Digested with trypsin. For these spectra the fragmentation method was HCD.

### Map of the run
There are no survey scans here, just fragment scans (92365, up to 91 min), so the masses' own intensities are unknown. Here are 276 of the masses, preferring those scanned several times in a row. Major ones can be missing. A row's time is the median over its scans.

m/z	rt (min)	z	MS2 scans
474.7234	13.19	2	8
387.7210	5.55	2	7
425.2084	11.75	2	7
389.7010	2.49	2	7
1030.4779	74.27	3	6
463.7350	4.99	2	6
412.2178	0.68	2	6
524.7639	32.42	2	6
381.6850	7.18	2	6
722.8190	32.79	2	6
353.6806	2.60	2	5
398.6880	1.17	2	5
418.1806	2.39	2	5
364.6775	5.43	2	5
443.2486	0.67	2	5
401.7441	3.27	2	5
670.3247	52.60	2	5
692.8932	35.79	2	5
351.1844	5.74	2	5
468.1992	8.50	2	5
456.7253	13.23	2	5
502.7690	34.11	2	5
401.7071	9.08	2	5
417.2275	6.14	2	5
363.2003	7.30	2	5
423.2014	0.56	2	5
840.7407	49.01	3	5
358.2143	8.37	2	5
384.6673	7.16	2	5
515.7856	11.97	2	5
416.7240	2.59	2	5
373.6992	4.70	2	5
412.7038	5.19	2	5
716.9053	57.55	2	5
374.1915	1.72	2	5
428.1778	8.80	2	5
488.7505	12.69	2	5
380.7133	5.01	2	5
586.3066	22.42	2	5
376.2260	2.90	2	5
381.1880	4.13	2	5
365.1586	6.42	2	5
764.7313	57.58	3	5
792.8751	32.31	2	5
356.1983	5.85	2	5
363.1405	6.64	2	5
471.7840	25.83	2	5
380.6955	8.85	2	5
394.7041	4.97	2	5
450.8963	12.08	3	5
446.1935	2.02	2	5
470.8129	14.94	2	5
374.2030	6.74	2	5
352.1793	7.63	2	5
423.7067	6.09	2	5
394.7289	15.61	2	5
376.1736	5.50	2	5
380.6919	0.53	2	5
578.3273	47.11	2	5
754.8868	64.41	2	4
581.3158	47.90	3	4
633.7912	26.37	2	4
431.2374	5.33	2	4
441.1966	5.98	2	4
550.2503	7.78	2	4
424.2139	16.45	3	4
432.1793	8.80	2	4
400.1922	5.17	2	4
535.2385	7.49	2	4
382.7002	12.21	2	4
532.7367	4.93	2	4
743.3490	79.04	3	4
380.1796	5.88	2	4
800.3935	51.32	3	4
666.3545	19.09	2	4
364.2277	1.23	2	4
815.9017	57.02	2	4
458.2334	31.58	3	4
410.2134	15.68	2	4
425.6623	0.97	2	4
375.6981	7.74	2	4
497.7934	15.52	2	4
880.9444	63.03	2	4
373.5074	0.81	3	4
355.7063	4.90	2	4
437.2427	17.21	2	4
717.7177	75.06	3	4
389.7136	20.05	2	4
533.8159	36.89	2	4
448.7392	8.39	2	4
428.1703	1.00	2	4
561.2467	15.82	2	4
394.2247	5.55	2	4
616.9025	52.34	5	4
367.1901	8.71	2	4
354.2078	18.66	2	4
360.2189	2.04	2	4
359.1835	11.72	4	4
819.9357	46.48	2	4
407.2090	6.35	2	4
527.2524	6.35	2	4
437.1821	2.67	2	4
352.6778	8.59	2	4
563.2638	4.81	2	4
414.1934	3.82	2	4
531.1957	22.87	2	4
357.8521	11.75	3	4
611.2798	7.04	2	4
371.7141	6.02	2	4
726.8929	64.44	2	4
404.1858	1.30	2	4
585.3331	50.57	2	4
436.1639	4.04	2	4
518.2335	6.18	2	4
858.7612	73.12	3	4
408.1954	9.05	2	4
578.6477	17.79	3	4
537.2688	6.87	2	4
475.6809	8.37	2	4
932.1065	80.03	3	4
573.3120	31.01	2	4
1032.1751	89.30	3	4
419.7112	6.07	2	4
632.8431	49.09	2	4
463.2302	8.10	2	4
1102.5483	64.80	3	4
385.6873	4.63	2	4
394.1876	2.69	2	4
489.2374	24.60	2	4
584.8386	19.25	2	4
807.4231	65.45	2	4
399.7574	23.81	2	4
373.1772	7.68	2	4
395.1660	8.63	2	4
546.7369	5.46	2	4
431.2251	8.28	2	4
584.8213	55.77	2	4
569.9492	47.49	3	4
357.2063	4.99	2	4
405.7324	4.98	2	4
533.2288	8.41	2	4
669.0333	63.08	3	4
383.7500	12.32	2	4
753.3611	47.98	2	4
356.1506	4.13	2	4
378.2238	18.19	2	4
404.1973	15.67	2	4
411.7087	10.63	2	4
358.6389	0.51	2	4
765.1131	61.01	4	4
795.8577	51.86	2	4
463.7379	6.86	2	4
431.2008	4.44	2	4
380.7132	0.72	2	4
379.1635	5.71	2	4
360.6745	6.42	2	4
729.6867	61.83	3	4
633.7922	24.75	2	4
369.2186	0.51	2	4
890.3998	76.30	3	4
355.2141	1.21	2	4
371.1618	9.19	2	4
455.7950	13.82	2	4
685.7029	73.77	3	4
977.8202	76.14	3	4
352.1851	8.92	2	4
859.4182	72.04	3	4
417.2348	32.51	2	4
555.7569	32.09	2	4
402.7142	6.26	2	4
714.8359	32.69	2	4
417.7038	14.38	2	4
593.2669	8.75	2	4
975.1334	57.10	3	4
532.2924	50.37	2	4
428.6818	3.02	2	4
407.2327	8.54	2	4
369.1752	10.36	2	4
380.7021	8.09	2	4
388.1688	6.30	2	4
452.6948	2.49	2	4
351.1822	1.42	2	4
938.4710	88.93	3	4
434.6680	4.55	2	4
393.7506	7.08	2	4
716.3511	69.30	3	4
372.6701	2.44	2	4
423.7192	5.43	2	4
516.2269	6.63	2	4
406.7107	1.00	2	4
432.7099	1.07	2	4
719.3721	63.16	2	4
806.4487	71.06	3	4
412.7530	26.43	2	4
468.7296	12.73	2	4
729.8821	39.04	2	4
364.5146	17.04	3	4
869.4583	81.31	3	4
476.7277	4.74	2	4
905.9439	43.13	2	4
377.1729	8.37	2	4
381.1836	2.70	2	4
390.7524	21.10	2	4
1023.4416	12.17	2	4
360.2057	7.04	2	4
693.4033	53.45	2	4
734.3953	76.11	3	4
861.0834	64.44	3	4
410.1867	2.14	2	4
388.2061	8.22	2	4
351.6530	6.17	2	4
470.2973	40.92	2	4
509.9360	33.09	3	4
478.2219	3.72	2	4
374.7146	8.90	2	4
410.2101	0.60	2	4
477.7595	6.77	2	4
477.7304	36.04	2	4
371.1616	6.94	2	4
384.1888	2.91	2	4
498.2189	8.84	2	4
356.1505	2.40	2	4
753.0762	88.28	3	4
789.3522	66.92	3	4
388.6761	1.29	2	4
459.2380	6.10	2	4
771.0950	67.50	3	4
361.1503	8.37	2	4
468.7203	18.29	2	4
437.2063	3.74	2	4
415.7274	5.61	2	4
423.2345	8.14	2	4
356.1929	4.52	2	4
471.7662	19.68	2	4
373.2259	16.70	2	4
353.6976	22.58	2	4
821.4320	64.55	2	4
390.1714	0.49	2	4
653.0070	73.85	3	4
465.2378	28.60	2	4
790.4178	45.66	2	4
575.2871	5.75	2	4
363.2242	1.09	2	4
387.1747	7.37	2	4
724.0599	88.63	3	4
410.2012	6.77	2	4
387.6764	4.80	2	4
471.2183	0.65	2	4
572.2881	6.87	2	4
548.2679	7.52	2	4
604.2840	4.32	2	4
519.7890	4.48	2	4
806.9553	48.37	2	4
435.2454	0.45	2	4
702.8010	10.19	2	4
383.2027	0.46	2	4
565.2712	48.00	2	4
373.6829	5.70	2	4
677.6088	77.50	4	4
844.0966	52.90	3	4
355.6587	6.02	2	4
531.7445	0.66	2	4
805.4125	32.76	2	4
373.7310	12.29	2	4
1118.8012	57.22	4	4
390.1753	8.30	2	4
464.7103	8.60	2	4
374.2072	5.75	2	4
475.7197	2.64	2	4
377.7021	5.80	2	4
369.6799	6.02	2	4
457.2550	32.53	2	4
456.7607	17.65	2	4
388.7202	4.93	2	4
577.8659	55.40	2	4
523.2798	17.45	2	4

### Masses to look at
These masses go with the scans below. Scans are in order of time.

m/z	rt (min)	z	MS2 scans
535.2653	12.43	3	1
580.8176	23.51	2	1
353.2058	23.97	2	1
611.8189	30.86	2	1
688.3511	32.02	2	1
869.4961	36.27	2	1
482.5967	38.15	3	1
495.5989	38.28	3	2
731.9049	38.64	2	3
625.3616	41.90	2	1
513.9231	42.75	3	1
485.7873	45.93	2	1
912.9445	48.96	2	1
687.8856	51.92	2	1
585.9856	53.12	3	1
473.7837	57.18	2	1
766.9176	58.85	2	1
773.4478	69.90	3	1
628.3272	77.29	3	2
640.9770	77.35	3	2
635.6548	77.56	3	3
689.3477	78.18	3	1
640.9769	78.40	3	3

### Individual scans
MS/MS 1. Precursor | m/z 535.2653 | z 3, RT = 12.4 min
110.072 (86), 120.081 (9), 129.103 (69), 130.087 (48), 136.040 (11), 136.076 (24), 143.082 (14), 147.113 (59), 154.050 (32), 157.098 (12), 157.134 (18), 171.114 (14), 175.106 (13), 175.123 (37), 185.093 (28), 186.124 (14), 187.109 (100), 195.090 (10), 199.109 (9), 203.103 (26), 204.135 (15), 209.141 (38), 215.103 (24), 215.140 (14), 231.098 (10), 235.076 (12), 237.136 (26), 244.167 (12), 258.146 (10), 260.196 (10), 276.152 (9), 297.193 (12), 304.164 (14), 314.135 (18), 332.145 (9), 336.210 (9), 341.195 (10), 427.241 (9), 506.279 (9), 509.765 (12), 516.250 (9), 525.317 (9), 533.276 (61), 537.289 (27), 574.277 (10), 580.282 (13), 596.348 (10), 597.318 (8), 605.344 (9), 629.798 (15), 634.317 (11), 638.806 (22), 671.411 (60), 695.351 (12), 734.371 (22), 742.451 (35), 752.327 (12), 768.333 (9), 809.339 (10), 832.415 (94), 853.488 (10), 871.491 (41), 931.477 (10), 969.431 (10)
Rank 1: DVIEEGQVHQQHGK [99%]
Ion assignments: [(187.11, "a2"), (110.07, "H immonium"), (129.10, "y1-H2O"), (147.11, "y1"), (130.09, "y1-NH3"), (215.10, "b2"), (638.81, "y11^2+"), (734.37, "y6"), (204.14, "y2"), (629.80, "y11-H2O^2+"), (186.12, "y2-H2O"), (580.28, "y5-NH3"), (695.35, "y12^2+"), (509.77, "y9^2+"), (341.20, "y3"), (597.32, "y5")]

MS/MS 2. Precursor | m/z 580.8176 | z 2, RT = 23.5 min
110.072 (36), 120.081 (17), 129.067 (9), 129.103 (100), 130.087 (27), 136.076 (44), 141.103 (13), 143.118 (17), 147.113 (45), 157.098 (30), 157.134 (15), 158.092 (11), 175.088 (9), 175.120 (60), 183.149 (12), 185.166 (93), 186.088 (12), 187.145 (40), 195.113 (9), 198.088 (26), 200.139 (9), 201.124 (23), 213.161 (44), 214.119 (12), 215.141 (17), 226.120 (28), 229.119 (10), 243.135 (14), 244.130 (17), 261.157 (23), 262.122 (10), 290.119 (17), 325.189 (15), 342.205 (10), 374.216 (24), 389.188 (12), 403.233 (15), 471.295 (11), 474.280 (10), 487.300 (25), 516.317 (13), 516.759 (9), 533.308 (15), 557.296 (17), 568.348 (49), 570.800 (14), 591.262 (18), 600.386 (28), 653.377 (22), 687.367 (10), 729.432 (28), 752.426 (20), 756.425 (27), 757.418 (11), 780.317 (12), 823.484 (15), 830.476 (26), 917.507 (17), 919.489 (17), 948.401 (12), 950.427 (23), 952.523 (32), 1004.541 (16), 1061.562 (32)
Rank 1: VGSSTELIAQR [99%]
Ion assignments: [(129.10, "a2"), (175.12, "y1"), (1061.56, "y10"), (157.10, "b2"), (729.43, "y6"), (226.12, "b3-H2O"), (600.39, "y5"), (830.48, "y7"), (487.30, "y4"), (374.22, "y3"), (917.51, "y8"), (244.13, "b3"), (1004.54, "y9"), (158.09, "y1-NH3")]

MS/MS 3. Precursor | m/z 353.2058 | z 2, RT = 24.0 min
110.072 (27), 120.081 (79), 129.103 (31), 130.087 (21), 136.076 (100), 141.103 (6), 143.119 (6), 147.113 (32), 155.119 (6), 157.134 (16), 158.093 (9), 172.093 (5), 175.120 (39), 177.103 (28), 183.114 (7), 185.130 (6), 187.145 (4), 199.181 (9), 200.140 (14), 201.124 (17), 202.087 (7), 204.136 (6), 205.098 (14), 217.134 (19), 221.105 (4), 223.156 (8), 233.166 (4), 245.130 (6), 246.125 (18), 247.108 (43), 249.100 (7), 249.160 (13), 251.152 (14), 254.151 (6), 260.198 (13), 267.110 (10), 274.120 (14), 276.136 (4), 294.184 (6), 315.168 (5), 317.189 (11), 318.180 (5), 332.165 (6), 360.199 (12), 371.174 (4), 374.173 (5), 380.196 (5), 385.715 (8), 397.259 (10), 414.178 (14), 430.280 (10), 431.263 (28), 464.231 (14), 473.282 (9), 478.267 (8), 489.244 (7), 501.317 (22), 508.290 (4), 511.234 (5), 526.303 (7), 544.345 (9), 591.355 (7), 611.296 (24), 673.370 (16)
Rank 1: none found

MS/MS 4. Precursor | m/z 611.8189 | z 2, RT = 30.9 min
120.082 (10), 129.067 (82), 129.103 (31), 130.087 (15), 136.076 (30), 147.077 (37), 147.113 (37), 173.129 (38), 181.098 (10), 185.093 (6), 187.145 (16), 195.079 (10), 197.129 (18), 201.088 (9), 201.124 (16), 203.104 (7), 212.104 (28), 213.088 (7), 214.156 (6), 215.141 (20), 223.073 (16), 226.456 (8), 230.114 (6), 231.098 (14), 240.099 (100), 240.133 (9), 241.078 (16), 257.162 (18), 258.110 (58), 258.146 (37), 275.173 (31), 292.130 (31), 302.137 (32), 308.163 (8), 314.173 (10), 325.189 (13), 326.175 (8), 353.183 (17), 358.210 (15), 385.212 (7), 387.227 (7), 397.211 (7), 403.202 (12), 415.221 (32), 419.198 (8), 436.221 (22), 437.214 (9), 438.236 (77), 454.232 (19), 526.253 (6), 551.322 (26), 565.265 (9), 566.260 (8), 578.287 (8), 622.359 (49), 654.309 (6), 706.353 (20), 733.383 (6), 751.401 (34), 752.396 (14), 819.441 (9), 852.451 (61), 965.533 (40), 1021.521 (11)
Rank 1: unassigned

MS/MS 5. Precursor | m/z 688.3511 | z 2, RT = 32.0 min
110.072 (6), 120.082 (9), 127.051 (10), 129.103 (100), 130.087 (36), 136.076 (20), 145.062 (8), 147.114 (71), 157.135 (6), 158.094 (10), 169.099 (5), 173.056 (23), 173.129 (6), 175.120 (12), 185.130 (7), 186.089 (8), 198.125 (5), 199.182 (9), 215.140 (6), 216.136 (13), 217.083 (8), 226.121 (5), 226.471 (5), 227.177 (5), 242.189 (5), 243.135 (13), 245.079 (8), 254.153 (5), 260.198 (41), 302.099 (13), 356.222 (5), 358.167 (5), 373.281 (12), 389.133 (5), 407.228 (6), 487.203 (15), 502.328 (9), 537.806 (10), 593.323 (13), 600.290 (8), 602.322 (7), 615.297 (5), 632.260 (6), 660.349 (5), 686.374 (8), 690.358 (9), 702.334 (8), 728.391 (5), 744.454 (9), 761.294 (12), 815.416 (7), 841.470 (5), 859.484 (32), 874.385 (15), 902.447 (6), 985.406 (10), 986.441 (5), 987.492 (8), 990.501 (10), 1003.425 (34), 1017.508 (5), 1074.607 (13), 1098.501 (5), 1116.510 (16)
Rank 1: GDESKDELEILK [99%]
Ion assignments: [(129.10, "y1-H2O"), (147.11, "y1"), (260.20, "y2"), (130.09, "y1-NH3"), (1003.43, "b9"), (859.48, "y7"), (173.06, "b2"), (1116.51, "b10"), (487.20, "internal DELE"), (874.39, "b8"), (1074.61, "y9"), (302.10, "b3"), (216.14, "internal SK"), (243.14, "internal EL"), (593.32, "y10-H2O^2+"), (761.29, "b7"), (373.28, "y3"), (985.41, "b9-H2O"), (537.81, "y9^2+"), (199.18, "internal IL-CO"), (502.33, "y4"), (744.45, "y6"), (217.08, "internal ES"), (245.08, "internal DE"), (145.06, "a2"), (602.32, "y10^2+"), (632.26, "b6"), (215.14, "internal EL-CO"), (356.22, "internal LEI"), (389.13, "b4"), (242.19, "y2-H2O"), (198.13, "internal SK-H2O"), (841.47, "y7-H2O"), (227.18, "internal IL"), (615.30, "b11^2+"), (1098.50, "b10-H2O")]

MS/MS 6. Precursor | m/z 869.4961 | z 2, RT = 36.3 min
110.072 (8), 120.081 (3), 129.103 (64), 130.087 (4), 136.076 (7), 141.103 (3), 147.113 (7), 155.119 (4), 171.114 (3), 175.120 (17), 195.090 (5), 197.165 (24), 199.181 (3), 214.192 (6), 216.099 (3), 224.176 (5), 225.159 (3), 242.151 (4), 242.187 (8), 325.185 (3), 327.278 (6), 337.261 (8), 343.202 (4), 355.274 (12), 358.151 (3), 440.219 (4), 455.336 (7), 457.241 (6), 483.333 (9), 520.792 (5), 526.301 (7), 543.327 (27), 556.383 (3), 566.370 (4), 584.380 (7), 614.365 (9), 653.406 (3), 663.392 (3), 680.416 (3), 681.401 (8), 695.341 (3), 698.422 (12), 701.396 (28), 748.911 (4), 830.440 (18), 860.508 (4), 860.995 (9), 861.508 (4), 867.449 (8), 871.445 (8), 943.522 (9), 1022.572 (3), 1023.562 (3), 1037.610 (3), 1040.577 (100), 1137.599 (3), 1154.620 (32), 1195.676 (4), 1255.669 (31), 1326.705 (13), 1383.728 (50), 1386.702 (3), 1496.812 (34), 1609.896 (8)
Rank 1: KIIGATNPLESAPGTIR [70%]; else KLIGATNPLESAPGTIR [30%]
I/L variants: identical fragment masses.
Ion assignments (first sequence): [(1040.58, "y10"), (1383.73, "y14"), (1496.81, "y15"), (1154.62, "y11"), (1255.67, "y12"), (701.40, "y7"), (543.33, "y5"), (830.44, "y8"), (175.12, "y1"), (1326.71, "y13"), (698.42, "b7"), (355.27, "b3"), (943.52, "y9"), (614.37, "y6"), (483.33, "b5"), (242.19, "b2"), (1609.90, "y16"), (337.26, "b3-H2O"), (681.40, "b7-NH3"), (526.30, "y5-NH3"), (584.38, "b6"), (455.34, "a5"), (214.19, "a2"), (327.28, "a3"), (224.18, "b2-H2O"), (520.79, "y10^2+"), (566.37, "b6-H2O"), (242.15, "internal IGA"), (343.20, "internal IGAT"), (748.91, "y15^2+"), (1195.68, "b12"), (325.19, "internal NPL"), (171.11, "internal IG"), (1022.57, "y10-H2O"), (1137.60, "y11-NH3"), (225.16, "b2-NH3"), (216.10, "internal TN"), (556.38, "a6"), (680.42, "b7-H2O"), (1037.61, "b10")]

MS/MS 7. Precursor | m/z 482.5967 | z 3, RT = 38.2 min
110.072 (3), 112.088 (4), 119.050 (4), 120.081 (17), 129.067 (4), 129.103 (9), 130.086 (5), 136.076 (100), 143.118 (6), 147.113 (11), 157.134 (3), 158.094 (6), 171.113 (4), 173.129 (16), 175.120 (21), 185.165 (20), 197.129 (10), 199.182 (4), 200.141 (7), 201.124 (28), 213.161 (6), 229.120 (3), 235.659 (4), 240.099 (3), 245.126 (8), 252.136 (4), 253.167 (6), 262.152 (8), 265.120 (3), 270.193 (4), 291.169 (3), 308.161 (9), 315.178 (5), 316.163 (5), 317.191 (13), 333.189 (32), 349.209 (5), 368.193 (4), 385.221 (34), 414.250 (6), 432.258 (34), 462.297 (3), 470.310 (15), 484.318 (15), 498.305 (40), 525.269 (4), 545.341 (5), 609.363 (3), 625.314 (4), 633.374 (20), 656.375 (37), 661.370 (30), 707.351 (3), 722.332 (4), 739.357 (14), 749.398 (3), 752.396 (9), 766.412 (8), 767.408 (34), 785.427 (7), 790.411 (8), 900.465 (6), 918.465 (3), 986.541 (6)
Rank 1: IRDLYEQ[Ammonia-loss]IVASR [75%]
Ion assignments: [(136.08, "Y immonium"), (498.31, "b4"), (656.38, "y6"), (432.26, "y4"), (767.41, "y7-H2O"), (385.22, "b3"), (333.19, "y3"), (661.37, "b5"), (201.12, "internal DL-CO"), (175.12, "y1"), (633.37, "a5"), (185.17, "internal IV-CO"), (470.31, "a4"), (790.41, "b6"), (262.15, "y2"), (245.13, "y2-NH3"), (414.25, "y4-H2O"), (253.17, "b2-NH3"), (158.09, "y1-NH3"), (143.12, "internal VA-CO"), (213.16, "internal IV"), (315.18, "y3-H2O"), (316.16, "y3-NH3"), (545.34, "y5"), (368.19, "b3-NH3"), (112.09, "R-NH3 immonium"), (171.11, "internal VA"), (270.19, "b2"), (229.12, "internal DL")]

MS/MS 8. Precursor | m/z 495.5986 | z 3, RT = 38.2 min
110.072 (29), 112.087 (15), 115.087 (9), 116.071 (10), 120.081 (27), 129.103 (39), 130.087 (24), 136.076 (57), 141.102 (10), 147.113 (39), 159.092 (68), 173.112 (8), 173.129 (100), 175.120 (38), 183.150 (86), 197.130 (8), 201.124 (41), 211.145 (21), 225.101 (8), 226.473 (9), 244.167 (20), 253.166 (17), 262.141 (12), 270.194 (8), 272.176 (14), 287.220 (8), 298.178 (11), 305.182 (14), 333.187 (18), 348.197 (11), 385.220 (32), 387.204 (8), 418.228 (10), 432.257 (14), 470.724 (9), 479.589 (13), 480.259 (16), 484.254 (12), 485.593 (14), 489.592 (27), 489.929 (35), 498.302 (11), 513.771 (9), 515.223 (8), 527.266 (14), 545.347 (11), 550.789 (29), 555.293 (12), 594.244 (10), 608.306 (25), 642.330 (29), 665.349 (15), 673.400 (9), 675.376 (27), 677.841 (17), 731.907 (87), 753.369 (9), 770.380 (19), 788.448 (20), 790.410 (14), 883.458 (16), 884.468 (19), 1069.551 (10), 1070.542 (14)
Rank 1: IRDLYEQIVASR plus a sodium ion in place of a proton (+21.982 Da), site not determined [90%]
Ion assignments: [(136.08, "Y immonium"), (175.12, "y1"), (489.93, "parent-NH3^3+"), (385.22, "b3"), (550.79, "y9^2+"), (489.59, "parent-H2O^3+"), (608.31, "y10^2+"), (333.19, "y3"), (253.17, "b2-NH3"), (677.84, "y11-NH3^2+"), (112.09, "R-NH3 immonium"), (432.26, "y4"), (527.27, "b8^2+"), (545.35, "y5"), (498.30, "b4"), (673.40, "y6"), (470.72, "b7^2+"), (270.19, "b2")]

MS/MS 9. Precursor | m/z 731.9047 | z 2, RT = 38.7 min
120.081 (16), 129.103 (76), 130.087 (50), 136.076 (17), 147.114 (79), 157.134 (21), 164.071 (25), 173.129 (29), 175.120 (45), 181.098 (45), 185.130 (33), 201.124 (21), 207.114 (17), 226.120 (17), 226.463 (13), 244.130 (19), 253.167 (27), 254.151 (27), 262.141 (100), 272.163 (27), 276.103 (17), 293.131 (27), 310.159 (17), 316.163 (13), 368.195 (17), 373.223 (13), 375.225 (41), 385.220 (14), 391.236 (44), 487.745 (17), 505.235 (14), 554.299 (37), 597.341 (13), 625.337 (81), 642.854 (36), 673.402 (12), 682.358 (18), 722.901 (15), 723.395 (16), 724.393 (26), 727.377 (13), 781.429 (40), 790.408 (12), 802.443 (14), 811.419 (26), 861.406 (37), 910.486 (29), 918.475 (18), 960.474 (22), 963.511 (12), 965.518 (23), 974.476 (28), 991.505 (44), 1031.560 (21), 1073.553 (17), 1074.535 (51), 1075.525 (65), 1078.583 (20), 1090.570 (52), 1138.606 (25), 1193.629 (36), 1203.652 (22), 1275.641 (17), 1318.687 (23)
Against scan 8, this peptide measures about 21.98 Da lighter. Shared peaks include that scan's b3, y1 and y6.
Rank 1: IRDLYEQIVASR [99%]
Ion assignments: [(175.12, "y1"), (1193.63, "y10"), (253.17, "b2-NH3"), (965.52, "y8"), (1031.56, "b8"), (1078.58, "y9"), (918.48, "b7"), (368.20, "b3-NH3"), (136.08, "Y immonium"), (723.40, "parent-NH3^2+"), (722.90, "parent-H2O^2+"), (385.22, "b3"), (802.44, "y7"), (316.16, "y3-NH3"), (673.40, "y6"), (790.41, "b6")]

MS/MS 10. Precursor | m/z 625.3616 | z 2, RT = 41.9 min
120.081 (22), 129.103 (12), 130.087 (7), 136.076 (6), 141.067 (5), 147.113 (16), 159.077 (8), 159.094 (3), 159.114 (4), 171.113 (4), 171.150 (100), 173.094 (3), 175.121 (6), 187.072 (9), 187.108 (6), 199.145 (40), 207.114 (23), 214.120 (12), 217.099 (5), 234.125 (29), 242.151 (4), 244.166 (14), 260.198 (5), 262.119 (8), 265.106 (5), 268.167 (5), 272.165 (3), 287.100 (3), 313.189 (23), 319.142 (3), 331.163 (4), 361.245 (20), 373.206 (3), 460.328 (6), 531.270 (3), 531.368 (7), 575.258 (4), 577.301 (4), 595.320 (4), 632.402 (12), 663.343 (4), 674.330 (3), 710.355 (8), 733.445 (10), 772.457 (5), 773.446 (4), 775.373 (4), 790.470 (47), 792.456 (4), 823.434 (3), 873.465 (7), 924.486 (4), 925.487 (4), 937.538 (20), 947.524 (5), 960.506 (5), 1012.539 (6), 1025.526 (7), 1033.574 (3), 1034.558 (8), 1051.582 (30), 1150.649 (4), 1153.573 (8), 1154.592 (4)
Rank 1: VVNFGTTAVTLK [98%]
Ion assignments: [(171.15, "a2"), (790.47, "y8"), (199.15, "b2"), (1051.58, "y10"), (234.13, "internal NF-CO"), (313.19, "b3"), (120.08, "F immonium"), (937.54, "y9"), (361.25, "y3"), (147.11, "y1"), (214.12, "internal VN"), (129.10, "y1-H2O"), (632.40, "y6"), (733.45, "y7"), (262.12, "internal NF"), (159.08, "internal GT"), (1034.56, "y10-NH3"), (130.09, "y1-NH3"), (260.20, "y2"), (141.07, "internal GT-H2O"), (772.46, "y8-H2O"), (331.16, "internal GTTA"), (773.45, "y8-NH3"), (171.11, "internal AV"), (1150.65, "y11"), (173.09, "internal TA"), (1033.57, "y10-H2O"), (319.14, "internal NFG")]

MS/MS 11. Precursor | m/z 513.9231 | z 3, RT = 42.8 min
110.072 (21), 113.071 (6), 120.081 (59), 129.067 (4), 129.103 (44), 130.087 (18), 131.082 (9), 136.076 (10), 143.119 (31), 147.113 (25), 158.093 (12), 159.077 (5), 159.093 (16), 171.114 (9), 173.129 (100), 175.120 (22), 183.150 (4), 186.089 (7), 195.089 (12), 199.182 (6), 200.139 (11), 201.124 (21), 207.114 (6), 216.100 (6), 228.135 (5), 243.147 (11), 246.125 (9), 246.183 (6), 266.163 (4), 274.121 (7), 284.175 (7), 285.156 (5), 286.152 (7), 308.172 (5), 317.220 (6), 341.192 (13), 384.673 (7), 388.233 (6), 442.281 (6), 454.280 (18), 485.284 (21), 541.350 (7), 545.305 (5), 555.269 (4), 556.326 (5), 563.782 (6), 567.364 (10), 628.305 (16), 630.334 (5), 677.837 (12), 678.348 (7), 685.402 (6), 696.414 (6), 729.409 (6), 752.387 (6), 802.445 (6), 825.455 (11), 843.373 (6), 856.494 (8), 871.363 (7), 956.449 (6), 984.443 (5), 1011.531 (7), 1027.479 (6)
Rank 1: NAVFGDSSALAPGGVR + a sodium ion in place of a proton (+21.982 Da) (site open) [40%]
Ion assignments: [(120.08, "F immonium"), (175.12, "y1"), (485.28, "y5"), (628.31, "y13^2+"), (677.84, "y14^2+"), (158.09, "a2"), (243.15, "y5^2+"), (871.36, "b9"), (186.09, "b2"), (388.23, "y4"), (956.45, "a10"), (556.33, "y6"), (984.44, "b10"), (285.16, "b3")]

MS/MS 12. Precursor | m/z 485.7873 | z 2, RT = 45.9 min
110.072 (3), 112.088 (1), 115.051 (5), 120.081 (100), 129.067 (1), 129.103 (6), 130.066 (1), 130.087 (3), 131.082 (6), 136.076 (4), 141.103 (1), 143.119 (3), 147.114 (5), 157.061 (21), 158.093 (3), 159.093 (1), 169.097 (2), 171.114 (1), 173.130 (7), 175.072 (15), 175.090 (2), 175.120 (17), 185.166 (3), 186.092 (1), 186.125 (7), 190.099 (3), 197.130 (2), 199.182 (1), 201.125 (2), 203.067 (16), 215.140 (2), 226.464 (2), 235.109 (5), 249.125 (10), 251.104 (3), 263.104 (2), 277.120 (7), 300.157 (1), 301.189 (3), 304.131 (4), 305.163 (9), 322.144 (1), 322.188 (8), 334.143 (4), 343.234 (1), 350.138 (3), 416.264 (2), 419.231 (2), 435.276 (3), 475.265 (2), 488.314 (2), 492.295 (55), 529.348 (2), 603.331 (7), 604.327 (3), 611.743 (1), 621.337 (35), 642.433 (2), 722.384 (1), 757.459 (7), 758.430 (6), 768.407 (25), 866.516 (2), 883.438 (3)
Rank 1: NVDLIAGLR [90%]
Ion assignments: [(175.12, "y1"), (186.13, "a2"), (757.46, "y7"), (158.09, "y1-NH3"), (529.35, "y5"), (416.26, "y4"), (642.43, "y6"), (112.09, "R-NH3 immonium")]
Probable co-eluting peptide: SDFEGIFR/2 at m/z 485.73, with b2 203.07, y2 322.19, b3 350.14, y3 435.28, y4 492.30, y5 621.34, y6 768.41, y7 883.44

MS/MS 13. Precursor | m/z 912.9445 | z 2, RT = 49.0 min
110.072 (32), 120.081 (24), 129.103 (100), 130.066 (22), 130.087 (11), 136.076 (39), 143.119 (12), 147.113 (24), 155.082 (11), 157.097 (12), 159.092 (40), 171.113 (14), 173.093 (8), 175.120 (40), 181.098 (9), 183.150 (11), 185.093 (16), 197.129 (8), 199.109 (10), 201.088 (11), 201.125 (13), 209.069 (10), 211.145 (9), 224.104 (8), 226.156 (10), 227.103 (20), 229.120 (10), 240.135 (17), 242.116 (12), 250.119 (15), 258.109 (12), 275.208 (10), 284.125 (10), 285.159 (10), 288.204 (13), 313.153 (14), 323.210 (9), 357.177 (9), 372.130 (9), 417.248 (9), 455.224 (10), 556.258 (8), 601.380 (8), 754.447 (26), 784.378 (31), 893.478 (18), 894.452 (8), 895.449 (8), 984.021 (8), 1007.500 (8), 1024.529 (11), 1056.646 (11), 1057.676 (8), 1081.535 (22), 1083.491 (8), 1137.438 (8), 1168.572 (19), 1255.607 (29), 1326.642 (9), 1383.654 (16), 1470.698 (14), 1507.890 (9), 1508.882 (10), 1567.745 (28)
Rank 1: ASVPSGASSGMYEAIELR [99%]
Ion assignments: [(175.12, "y1"), (136.08, "Y immonium"), (784.38, "y15^2+"), (1255.61, "y11"), (1567.75, "y15"), (1081.54, "y9"), (1168.57, "y10"), (893.48, "y7"), (240.14, "b3-H2O"), (1383.65, "y13"), (1470.70, "y14"), (313.15, "internal PSGA"), (288.20, "y2"), (242.12, "internal PSG"), (1024.53, "y8"), (1326.64, "y12"), (417.25, "y3"), (224.10, "internal PSG-H2O"), (1007.50, "y8-NH3")]

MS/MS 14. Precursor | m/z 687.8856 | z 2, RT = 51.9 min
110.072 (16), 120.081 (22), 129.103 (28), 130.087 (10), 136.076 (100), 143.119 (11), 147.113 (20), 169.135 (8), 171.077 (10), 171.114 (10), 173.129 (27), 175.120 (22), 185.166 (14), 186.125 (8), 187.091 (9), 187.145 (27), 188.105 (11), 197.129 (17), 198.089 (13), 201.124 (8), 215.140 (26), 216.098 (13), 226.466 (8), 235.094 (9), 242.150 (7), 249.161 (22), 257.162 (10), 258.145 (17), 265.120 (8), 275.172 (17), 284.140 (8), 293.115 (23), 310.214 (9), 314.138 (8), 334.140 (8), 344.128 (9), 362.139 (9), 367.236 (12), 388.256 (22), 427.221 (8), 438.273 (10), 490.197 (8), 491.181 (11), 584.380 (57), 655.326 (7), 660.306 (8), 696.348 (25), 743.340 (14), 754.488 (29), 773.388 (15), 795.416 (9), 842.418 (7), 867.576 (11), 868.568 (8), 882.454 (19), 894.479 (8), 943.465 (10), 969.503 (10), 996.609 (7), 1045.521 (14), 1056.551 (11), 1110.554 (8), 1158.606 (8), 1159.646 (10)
Rank 1: QSYELGLPVIQK [99%]
Ion assignments: [(136.08, "Y immonium"), (584.38, "y5"), (754.49, "y7"), (129.10, "y1-H2O"), (293.12, "internal YE"), (388.26, "y3"), (147.11, "y1"), (258.15, "y2-NH3"), (275.17, "y2"), (197.13, "internal PV"), (773.39, "b7-H2O"), (198.09, "b2-H2O"), (216.10, "b2"), (367.24, "internal GLPV"), (867.58, "y8"), (143.12, "internal LG-CO"), (491.18, "b4-NH3"), (188.11, "a2"), (257.16, "y2-H2O"), (130.09, "y1-NH3"), (171.11, "internal LG"), (969.50, "b9-H2O"), (438.27, "internal PVIQ"), (362.14, "b3-NH3"), (310.21, "internal LPV"), (490.20, "b4-H2O"), (660.31, "b6-H2O"), (169.14, "internal PV-CO"), (265.12, "internal YE-CO"), (242.15, "internal IQ"), (996.61, "y9")]

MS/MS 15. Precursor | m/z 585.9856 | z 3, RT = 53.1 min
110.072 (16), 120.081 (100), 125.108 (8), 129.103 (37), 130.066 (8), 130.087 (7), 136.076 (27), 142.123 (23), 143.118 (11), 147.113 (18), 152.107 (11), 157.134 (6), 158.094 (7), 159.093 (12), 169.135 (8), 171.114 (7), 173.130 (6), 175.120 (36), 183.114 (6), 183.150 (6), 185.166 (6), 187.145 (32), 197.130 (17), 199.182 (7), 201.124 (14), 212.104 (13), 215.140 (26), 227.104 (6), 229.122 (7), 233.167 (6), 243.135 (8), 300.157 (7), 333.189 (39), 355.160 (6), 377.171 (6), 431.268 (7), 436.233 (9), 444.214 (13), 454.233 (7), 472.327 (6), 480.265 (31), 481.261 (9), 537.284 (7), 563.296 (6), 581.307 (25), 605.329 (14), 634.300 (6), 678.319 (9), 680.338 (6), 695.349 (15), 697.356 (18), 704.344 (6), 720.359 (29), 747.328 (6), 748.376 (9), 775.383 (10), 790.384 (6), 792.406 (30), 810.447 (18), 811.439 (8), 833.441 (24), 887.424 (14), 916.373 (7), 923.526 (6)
Rank 1: DLKPENLLLDSSGNLK [99%]
Ion assignments: [(129.10, "y1-H2O"), (720.36, "y7"), (833.44, "y8"), (147.11, "y1"), (697.36, "b6"), (810.45, "b7"), (605.33, "y6"), (201.12, "a2"), (229.12, "b2"), (130.09, "y1-NH3"), (431.27, "y4"), (680.34, "b6-NH3"), (923.53, "b8")]

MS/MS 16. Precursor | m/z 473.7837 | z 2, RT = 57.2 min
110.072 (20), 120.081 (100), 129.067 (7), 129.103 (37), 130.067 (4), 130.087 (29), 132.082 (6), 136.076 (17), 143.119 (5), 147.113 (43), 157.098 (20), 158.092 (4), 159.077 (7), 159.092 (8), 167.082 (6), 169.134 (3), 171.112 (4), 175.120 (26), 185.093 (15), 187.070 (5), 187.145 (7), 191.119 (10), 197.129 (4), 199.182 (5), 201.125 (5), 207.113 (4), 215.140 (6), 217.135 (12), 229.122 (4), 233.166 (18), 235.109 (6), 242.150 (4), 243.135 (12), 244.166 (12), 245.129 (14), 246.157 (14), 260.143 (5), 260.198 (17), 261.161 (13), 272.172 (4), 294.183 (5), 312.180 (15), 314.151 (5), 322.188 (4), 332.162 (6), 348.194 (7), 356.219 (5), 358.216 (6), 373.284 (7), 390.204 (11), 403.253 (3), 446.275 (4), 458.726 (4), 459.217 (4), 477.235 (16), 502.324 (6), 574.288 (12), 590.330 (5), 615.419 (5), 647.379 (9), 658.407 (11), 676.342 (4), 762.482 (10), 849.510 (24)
Rank 1: PSFLEILK [99%]
Ion assignments: [(120.08, "F immonium"), (147.11, "y1"), (129.10, "y1-H2O"), (130.09, "y1-NH3"), (849.51, "y7"), (157.10, "a2"), (233.17, "internal FL-CO"), (260.20, "y2"), (477.24, "internal SFLE"), (185.09, "b2"), (261.16, "internal FL"), (243.14, "internal LE"), (574.29, "b5"), (390.20, "internal FLE"), (762.48, "y6"), (348.19, "internal SFL"), (373.28, "y3"), (215.14, "internal LE-CO"), (332.16, "b3"), (235.11, "internal SF"), (167.08, "b2-H2O"), (502.32, "y4"), (314.15, "b3-H2O"), (615.42, "y5"), (356.22, "internal LEI"), (207.11, "internal SF-CO")]

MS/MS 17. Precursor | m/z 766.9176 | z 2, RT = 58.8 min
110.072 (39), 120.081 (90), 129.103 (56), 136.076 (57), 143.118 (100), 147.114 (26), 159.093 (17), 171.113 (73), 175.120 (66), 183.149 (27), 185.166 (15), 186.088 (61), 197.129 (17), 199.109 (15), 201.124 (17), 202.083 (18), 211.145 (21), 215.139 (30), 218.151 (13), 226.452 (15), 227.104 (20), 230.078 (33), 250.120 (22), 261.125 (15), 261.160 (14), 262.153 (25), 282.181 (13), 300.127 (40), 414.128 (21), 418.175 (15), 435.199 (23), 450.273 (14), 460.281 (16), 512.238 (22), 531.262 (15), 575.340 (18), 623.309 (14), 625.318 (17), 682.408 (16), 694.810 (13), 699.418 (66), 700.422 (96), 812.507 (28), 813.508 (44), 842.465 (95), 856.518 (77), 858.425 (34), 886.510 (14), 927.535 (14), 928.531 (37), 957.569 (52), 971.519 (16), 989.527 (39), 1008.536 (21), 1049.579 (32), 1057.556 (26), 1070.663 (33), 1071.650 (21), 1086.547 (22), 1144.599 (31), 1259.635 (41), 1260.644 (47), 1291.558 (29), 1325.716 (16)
Rank 1: ANNYLTPALSVLEK [99%]
Ion assignments: [(856.52, "y8"), (186.09, "b2"), (136.08, "Y immonium"), (129.10, "y1-H2O"), (957.57, "y9"), (300.13, "b3"), (1070.66, "y10"), (1144.60, "b11"), (147.11, "y1"), (575.34, "y5")]

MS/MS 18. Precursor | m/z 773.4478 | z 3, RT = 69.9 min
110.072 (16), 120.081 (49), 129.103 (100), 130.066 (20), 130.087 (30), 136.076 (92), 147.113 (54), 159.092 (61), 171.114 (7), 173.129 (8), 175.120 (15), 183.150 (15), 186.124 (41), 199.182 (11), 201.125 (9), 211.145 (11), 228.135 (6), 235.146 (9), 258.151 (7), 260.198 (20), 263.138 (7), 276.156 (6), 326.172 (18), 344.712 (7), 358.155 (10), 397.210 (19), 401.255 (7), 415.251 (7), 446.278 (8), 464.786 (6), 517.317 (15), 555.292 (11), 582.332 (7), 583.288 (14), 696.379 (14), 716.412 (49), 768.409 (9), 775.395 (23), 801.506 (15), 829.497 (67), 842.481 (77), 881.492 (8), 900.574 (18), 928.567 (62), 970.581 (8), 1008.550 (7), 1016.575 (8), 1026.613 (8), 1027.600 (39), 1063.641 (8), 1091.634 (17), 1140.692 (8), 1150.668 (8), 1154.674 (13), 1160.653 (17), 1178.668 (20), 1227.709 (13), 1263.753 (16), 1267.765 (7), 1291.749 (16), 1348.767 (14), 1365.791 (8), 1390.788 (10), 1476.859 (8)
Rank 1: LREIGFIVYSIGKPLDAWLK [99%]
Ion assignments: [(129.10, "y1-H2O"), (136.08, "Y immonium"), (842.48, "y7"), (829.50, "b7"), (928.57, "b8"), (159.09, "W immonium"), (147.11, "y1"), (120.08, "F immonium"), (716.41, "b6"), (186.12, "internal GK"), (1027.60, "y9"), (130.09, "y1-NH3"), (260.20, "y2"), (1178.67, "b10"), (397.21, "internal PLDA"), (326.17, "internal PLD"), (900.57, "a8"), (1160.65, "b10-H2O"), (1091.63, "b9"), (1263.75, "a11"), (1291.75, "b11"), (183.15, "internal PL-CO"), (801.51, "a7"), (517.32, "y4"), (696.38, "internal PLDAWL"), (1348.77, "b12"), (583.29, "internal PLDAW"), (1227.71, "y11"), (211.15, "internal PL"), (1390.79, "y12"), (235.15, "internal VY-CO"), (201.13, "internal SI"), (1140.69, "y10"), (1016.58, "y18-NH3^2+"), (446.28, "y3"), (1150.67, "a10"), (173.13, "internal SI-CO"), (1063.64, "a9"), (1476.86, "b13"), (970.58, "y8"), (263.14, "internal VY"), (415.25, "b7^2+"), (171.11, "internal IG"), (464.79, "b8^2+")]

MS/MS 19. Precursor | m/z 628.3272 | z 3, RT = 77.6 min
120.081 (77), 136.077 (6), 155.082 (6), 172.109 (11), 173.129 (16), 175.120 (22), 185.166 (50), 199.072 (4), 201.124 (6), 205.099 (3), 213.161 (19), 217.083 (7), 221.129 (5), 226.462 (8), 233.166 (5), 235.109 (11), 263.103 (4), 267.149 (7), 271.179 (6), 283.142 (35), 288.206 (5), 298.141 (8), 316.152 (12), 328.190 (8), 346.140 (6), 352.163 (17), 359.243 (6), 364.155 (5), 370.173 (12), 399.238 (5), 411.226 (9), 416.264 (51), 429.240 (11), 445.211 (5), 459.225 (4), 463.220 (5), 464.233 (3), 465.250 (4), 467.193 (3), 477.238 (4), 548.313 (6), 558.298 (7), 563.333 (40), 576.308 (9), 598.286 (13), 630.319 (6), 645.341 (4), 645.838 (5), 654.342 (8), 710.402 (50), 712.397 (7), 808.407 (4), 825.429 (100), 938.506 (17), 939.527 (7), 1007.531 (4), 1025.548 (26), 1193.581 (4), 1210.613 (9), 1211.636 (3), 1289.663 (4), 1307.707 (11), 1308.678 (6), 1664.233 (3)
Rank 1: IVDTFPGQSIDFFGALR [50%]; else LVDTFPGQSIDFFGALR [50%]
I/L variants: identical fragment masses.
Ion assignments (first sequence): [(825.43, "y7"), (120.08, "F immonium"), (416.26, "y4"), (710.40, "y6"), (185.17, "a2"), (563.33, "y5"), (283.14, "internal PGQ"), (1025.55, "y9"), (175.12, "y1"), (213.16, "b2"), (938.51, "y8"), (173.13, "internal SI-CO"), (598.29, "internal PGQSID"), (316.15, "internal VDT"), (370.17, "internal PGQS"), (429.24, "b4"), (235.11, "internal DF-CO"), (411.23, "b4-H2O"), (576.31, "b5"), (1210.61, "y11"), (654.34, "y12^2+"), (328.19, "b3"), (298.14, "internal VDT-H2O"), (558.30, "b5-H2O"), (217.08, "internal DT"), (271.18, "y2-NH3"), (359.24, "y3"), (346.14, "internal DTF-H2O"), (548.31, "a5"), (201.12, "internal SI"), (155.08, "internal PG"), (364.16, "internal DTF"), (645.84, "y12-NH3^2+"), (288.21, "y2"), (399.24, "y4-NH3"), (463.22, "internal VDTF"), (263.10, "internal DF"), (199.07, "internal DT-H2O"), (808.41, "y7-NH3"), (1007.53, "y9-H2O"), (1193.58, "y11-NH3"), (1289.66, "y12-H2O"), (645.34, "y12-H2O^2+"), (467.19, "internal DFFG"), (205.10, "internal FG")]

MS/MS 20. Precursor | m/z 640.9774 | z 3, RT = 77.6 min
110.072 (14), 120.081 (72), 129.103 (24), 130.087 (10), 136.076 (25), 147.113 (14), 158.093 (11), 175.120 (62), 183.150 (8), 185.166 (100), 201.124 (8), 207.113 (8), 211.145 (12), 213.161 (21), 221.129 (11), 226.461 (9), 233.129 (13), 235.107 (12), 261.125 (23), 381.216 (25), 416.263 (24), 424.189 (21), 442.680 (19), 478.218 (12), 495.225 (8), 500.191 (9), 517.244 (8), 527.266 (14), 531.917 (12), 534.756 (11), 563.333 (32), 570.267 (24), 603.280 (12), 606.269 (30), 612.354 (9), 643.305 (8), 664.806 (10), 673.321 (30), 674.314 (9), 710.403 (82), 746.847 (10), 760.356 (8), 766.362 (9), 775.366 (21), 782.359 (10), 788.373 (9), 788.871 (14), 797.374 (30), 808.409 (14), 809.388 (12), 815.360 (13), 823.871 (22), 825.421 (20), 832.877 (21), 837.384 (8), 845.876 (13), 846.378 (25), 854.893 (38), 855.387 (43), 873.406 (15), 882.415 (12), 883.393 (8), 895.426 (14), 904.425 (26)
Rank 1: IVDTFPGQSIDFFGALR with a calcium ion in place of two protons (+37.947 Da) (unlocalised) [45%]; else LVDTFPGQSIDFFGALR plus a calcium ion in place of two protons (+37.947 Da), site not determined [45%]
I/L variants: identical fragment masses.
Ion assignments (first sequence): [(185.17, "a2"), (710.40, "y6"), (120.08, "F immonium"), (175.12, "y1"), (855.39, "y15^2+ iso1"), (854.89, "y15^2+"), (563.33, "y5"), (797.37, "y14^2+"), (673.32, "y12^2+"), (904.43, "y16^2+"), (846.38, "y15-NH3^2+"), (416.26, "y4"), (213.16, "b2"), (788.87, "y14-H2O^2+ iso1"), (895.43, "y16-H2O^2+"), (531.92, "y14^3+"), (158.09, "y1-NH3"), (746.85, "y13^2+"), (664.81, "y12-NH3^2+"), (788.37, "y14-H2O^2+"), (201.12, "internal SI")]

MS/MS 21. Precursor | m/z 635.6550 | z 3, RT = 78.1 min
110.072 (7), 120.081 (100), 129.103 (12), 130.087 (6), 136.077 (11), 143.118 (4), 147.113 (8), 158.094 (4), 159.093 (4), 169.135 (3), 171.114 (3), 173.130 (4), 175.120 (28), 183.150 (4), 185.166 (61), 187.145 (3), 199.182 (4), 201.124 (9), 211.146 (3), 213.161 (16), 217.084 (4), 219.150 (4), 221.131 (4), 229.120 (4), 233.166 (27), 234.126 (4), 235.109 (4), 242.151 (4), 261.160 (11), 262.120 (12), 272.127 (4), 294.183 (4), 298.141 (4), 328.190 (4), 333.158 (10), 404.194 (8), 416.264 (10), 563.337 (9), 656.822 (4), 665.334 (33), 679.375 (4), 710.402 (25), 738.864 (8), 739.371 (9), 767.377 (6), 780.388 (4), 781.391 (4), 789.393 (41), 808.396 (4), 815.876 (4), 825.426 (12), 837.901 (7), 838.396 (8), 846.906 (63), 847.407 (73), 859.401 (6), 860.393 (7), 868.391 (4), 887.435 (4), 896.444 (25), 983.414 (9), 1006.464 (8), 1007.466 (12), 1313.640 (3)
Rank 1: IVDTFPGQSIDFFGALR with a sodium ion in place of a proton (+21.982 Da) (unlocalised) [45%]; else LVDTFPGQSIDFFGALR and a sodium ion in place of a proton (+21.982 Da), position not fixed by the fragments [45%]
I/L variants: identical fragment masses.
Ion assignments (first sequence): [(120.08, "F immonium"), (847.41, "y7"), (846.91, "y15^2+"), (185.17, "a2"), (789.39, "y14^2+"), (665.33, "y12^2+"), (175.12, "y1"), (896.44, "y16^2+"), (710.40, "y6"), (213.16, "b2"), (416.26, "y4"), (201.12, "internal SI"), (563.34, "y5"), (739.37, "y13^2+ iso1"), (738.86, "y13^2+"), (838.40, "y15-NH3^2+"), (837.90, "y15-H2O^2+"), (173.13, "internal SI-CO"), (328.19, "b3"), (217.08, "internal DT"), (656.82, "y12-NH3^2+"), (887.44, "y16-H2O^2+"), (158.09, "y1-NH3"), (780.39, "y14-H2O^2+"), (242.15, "internal GAL")]

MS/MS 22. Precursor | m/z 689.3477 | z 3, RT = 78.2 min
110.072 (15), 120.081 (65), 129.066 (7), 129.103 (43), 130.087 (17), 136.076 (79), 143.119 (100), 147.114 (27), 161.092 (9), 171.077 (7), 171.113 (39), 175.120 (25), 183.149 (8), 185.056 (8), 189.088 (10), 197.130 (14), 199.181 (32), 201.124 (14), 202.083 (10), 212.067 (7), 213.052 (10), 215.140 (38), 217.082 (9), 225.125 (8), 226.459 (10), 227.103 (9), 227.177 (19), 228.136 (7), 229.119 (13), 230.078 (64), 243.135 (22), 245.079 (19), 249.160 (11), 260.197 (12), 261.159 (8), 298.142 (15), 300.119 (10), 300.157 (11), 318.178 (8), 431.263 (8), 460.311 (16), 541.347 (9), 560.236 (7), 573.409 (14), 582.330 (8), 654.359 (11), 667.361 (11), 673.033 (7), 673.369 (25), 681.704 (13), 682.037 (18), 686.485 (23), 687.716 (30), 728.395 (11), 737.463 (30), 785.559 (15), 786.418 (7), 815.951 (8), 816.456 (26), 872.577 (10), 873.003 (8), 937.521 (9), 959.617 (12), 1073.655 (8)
Rank 1: DNIDEMSSTNSSVLLSILK [99%]
Ion assignments: [(230.08, "b2"), (129.10, "y1-H2O"), (147.11, "y1"), (686.49, "y6"), (130.09, "y1-NH3"), (460.31, "y4"), (785.56, "y7"), (260.20, "y2"), (959.62, "y9"), (213.05, "b2-NH3"), (202.08, "a2"), (872.58, "y8"), (1073.66, "y10"), (212.07, "b2-H2O")]

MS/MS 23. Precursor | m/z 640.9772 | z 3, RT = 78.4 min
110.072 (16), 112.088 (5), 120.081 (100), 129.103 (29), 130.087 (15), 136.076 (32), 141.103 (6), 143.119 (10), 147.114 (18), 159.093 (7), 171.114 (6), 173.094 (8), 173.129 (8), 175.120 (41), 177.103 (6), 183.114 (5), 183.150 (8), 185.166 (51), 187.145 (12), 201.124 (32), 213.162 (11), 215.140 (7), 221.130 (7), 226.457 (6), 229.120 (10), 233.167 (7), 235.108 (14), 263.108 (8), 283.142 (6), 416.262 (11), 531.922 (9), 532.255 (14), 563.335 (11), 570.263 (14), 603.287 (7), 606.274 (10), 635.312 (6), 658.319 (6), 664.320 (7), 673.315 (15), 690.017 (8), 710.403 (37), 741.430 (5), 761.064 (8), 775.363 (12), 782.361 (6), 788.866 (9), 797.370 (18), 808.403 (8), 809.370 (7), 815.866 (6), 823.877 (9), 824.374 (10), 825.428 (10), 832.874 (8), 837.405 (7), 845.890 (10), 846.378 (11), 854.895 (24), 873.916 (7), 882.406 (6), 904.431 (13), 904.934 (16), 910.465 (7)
Rank 1: IVDTFPGQSIDFFGALR with a calcium ion in place of two protons (+37.947 Da); the site is not settled [45%]; else LVDTFPGQSIDFFGALR, carrying a calcium ion in place of two protons (+37.947 Da) at an undetermined site [45%]
I/L variants: identical fragment masses.
Ion assignments (first sequence): [(120.08, "F immonium"), (185.17, "a2"), (175.12, "y1"), (710.40, "y6"), (201.12, "internal SI"), (854.90, "y15^2+"), (797.37, "y14^2+"), (904.93, "y16^2+ iso1"), (673.32, "y12^2+"), (570.26, "y15^3+"), (532.26, "y9^2+"), (904.43, "y16^2+"), (563.34, "y5"), (416.26, "y4"), (213.16, "b2"), (846.38, "y15-NH3^2+"), (845.89, "y15-H2O^2+"), (788.87, "y14-NH3^2+"), (531.92, "y14^3+"), (173.13, "internal SI-CO"), (603.29, "y16^3+"), (664.32, "y12-H2O^2+"), (283.14, "internal PGQ"), (635.31, "parent-NH3^3+"), (183.11, "internal SI-H2O"), (112.09, "R-NH3 immonium")]

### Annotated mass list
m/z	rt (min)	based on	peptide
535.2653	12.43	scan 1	DVIEEGQVHQQHGK
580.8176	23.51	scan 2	VGSSTELIAQR
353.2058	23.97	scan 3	unassigned
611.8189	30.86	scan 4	unassigned
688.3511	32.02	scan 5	GDESKDELEILK
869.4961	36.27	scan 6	KIIGATNPLESAPGTIR (I or L uncertain)
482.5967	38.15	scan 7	IRDLYEQ[Ammonia-loss]IVASR (uncertain)
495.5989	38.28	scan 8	IRDLYEQIVASR, carrying a sodium ion in place of a proton (+21.982 Da) at an undetermined site
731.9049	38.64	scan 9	IRDLYEQIVASR
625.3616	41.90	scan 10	VVNFGTTAVTLK
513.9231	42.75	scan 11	NAVFGDSSALAPGGVR and a sodium ion in place of a proton (+21.982 Da), position not fixed by the fragments (only a guess)
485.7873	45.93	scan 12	NVDLIAGLR
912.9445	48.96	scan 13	ASVPSGASSGMYEAIELR
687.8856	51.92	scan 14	QSYELGLPVIQK
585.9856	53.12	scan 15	DLKPENLLLDSSGNLK
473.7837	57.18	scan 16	PSFLEILK
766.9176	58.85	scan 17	ANNYLTPALSVLEK
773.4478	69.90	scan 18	LREIGFIVYSIGKPLDAWLK
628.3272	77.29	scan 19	IVDTFPGQSIDFFGALR (I or L uncertain)
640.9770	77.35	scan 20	IVDTFPGQSIDFFGALR + a calcium ion in place of two protons (+37.947 Da) (site open) (I or L uncertain)
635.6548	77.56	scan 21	IVDTFPGQSIDFFGALR plus a sodium ion in place of a proton (+21.982 Da), site not determined (I or L uncertain)
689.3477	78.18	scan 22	DNIDEMSSTNSSVLLSILK
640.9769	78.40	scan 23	IVDTFPGQSIDFFGALR + a calcium ion in place of two protons (+37.947 Da) (site open) (I or L uncertain)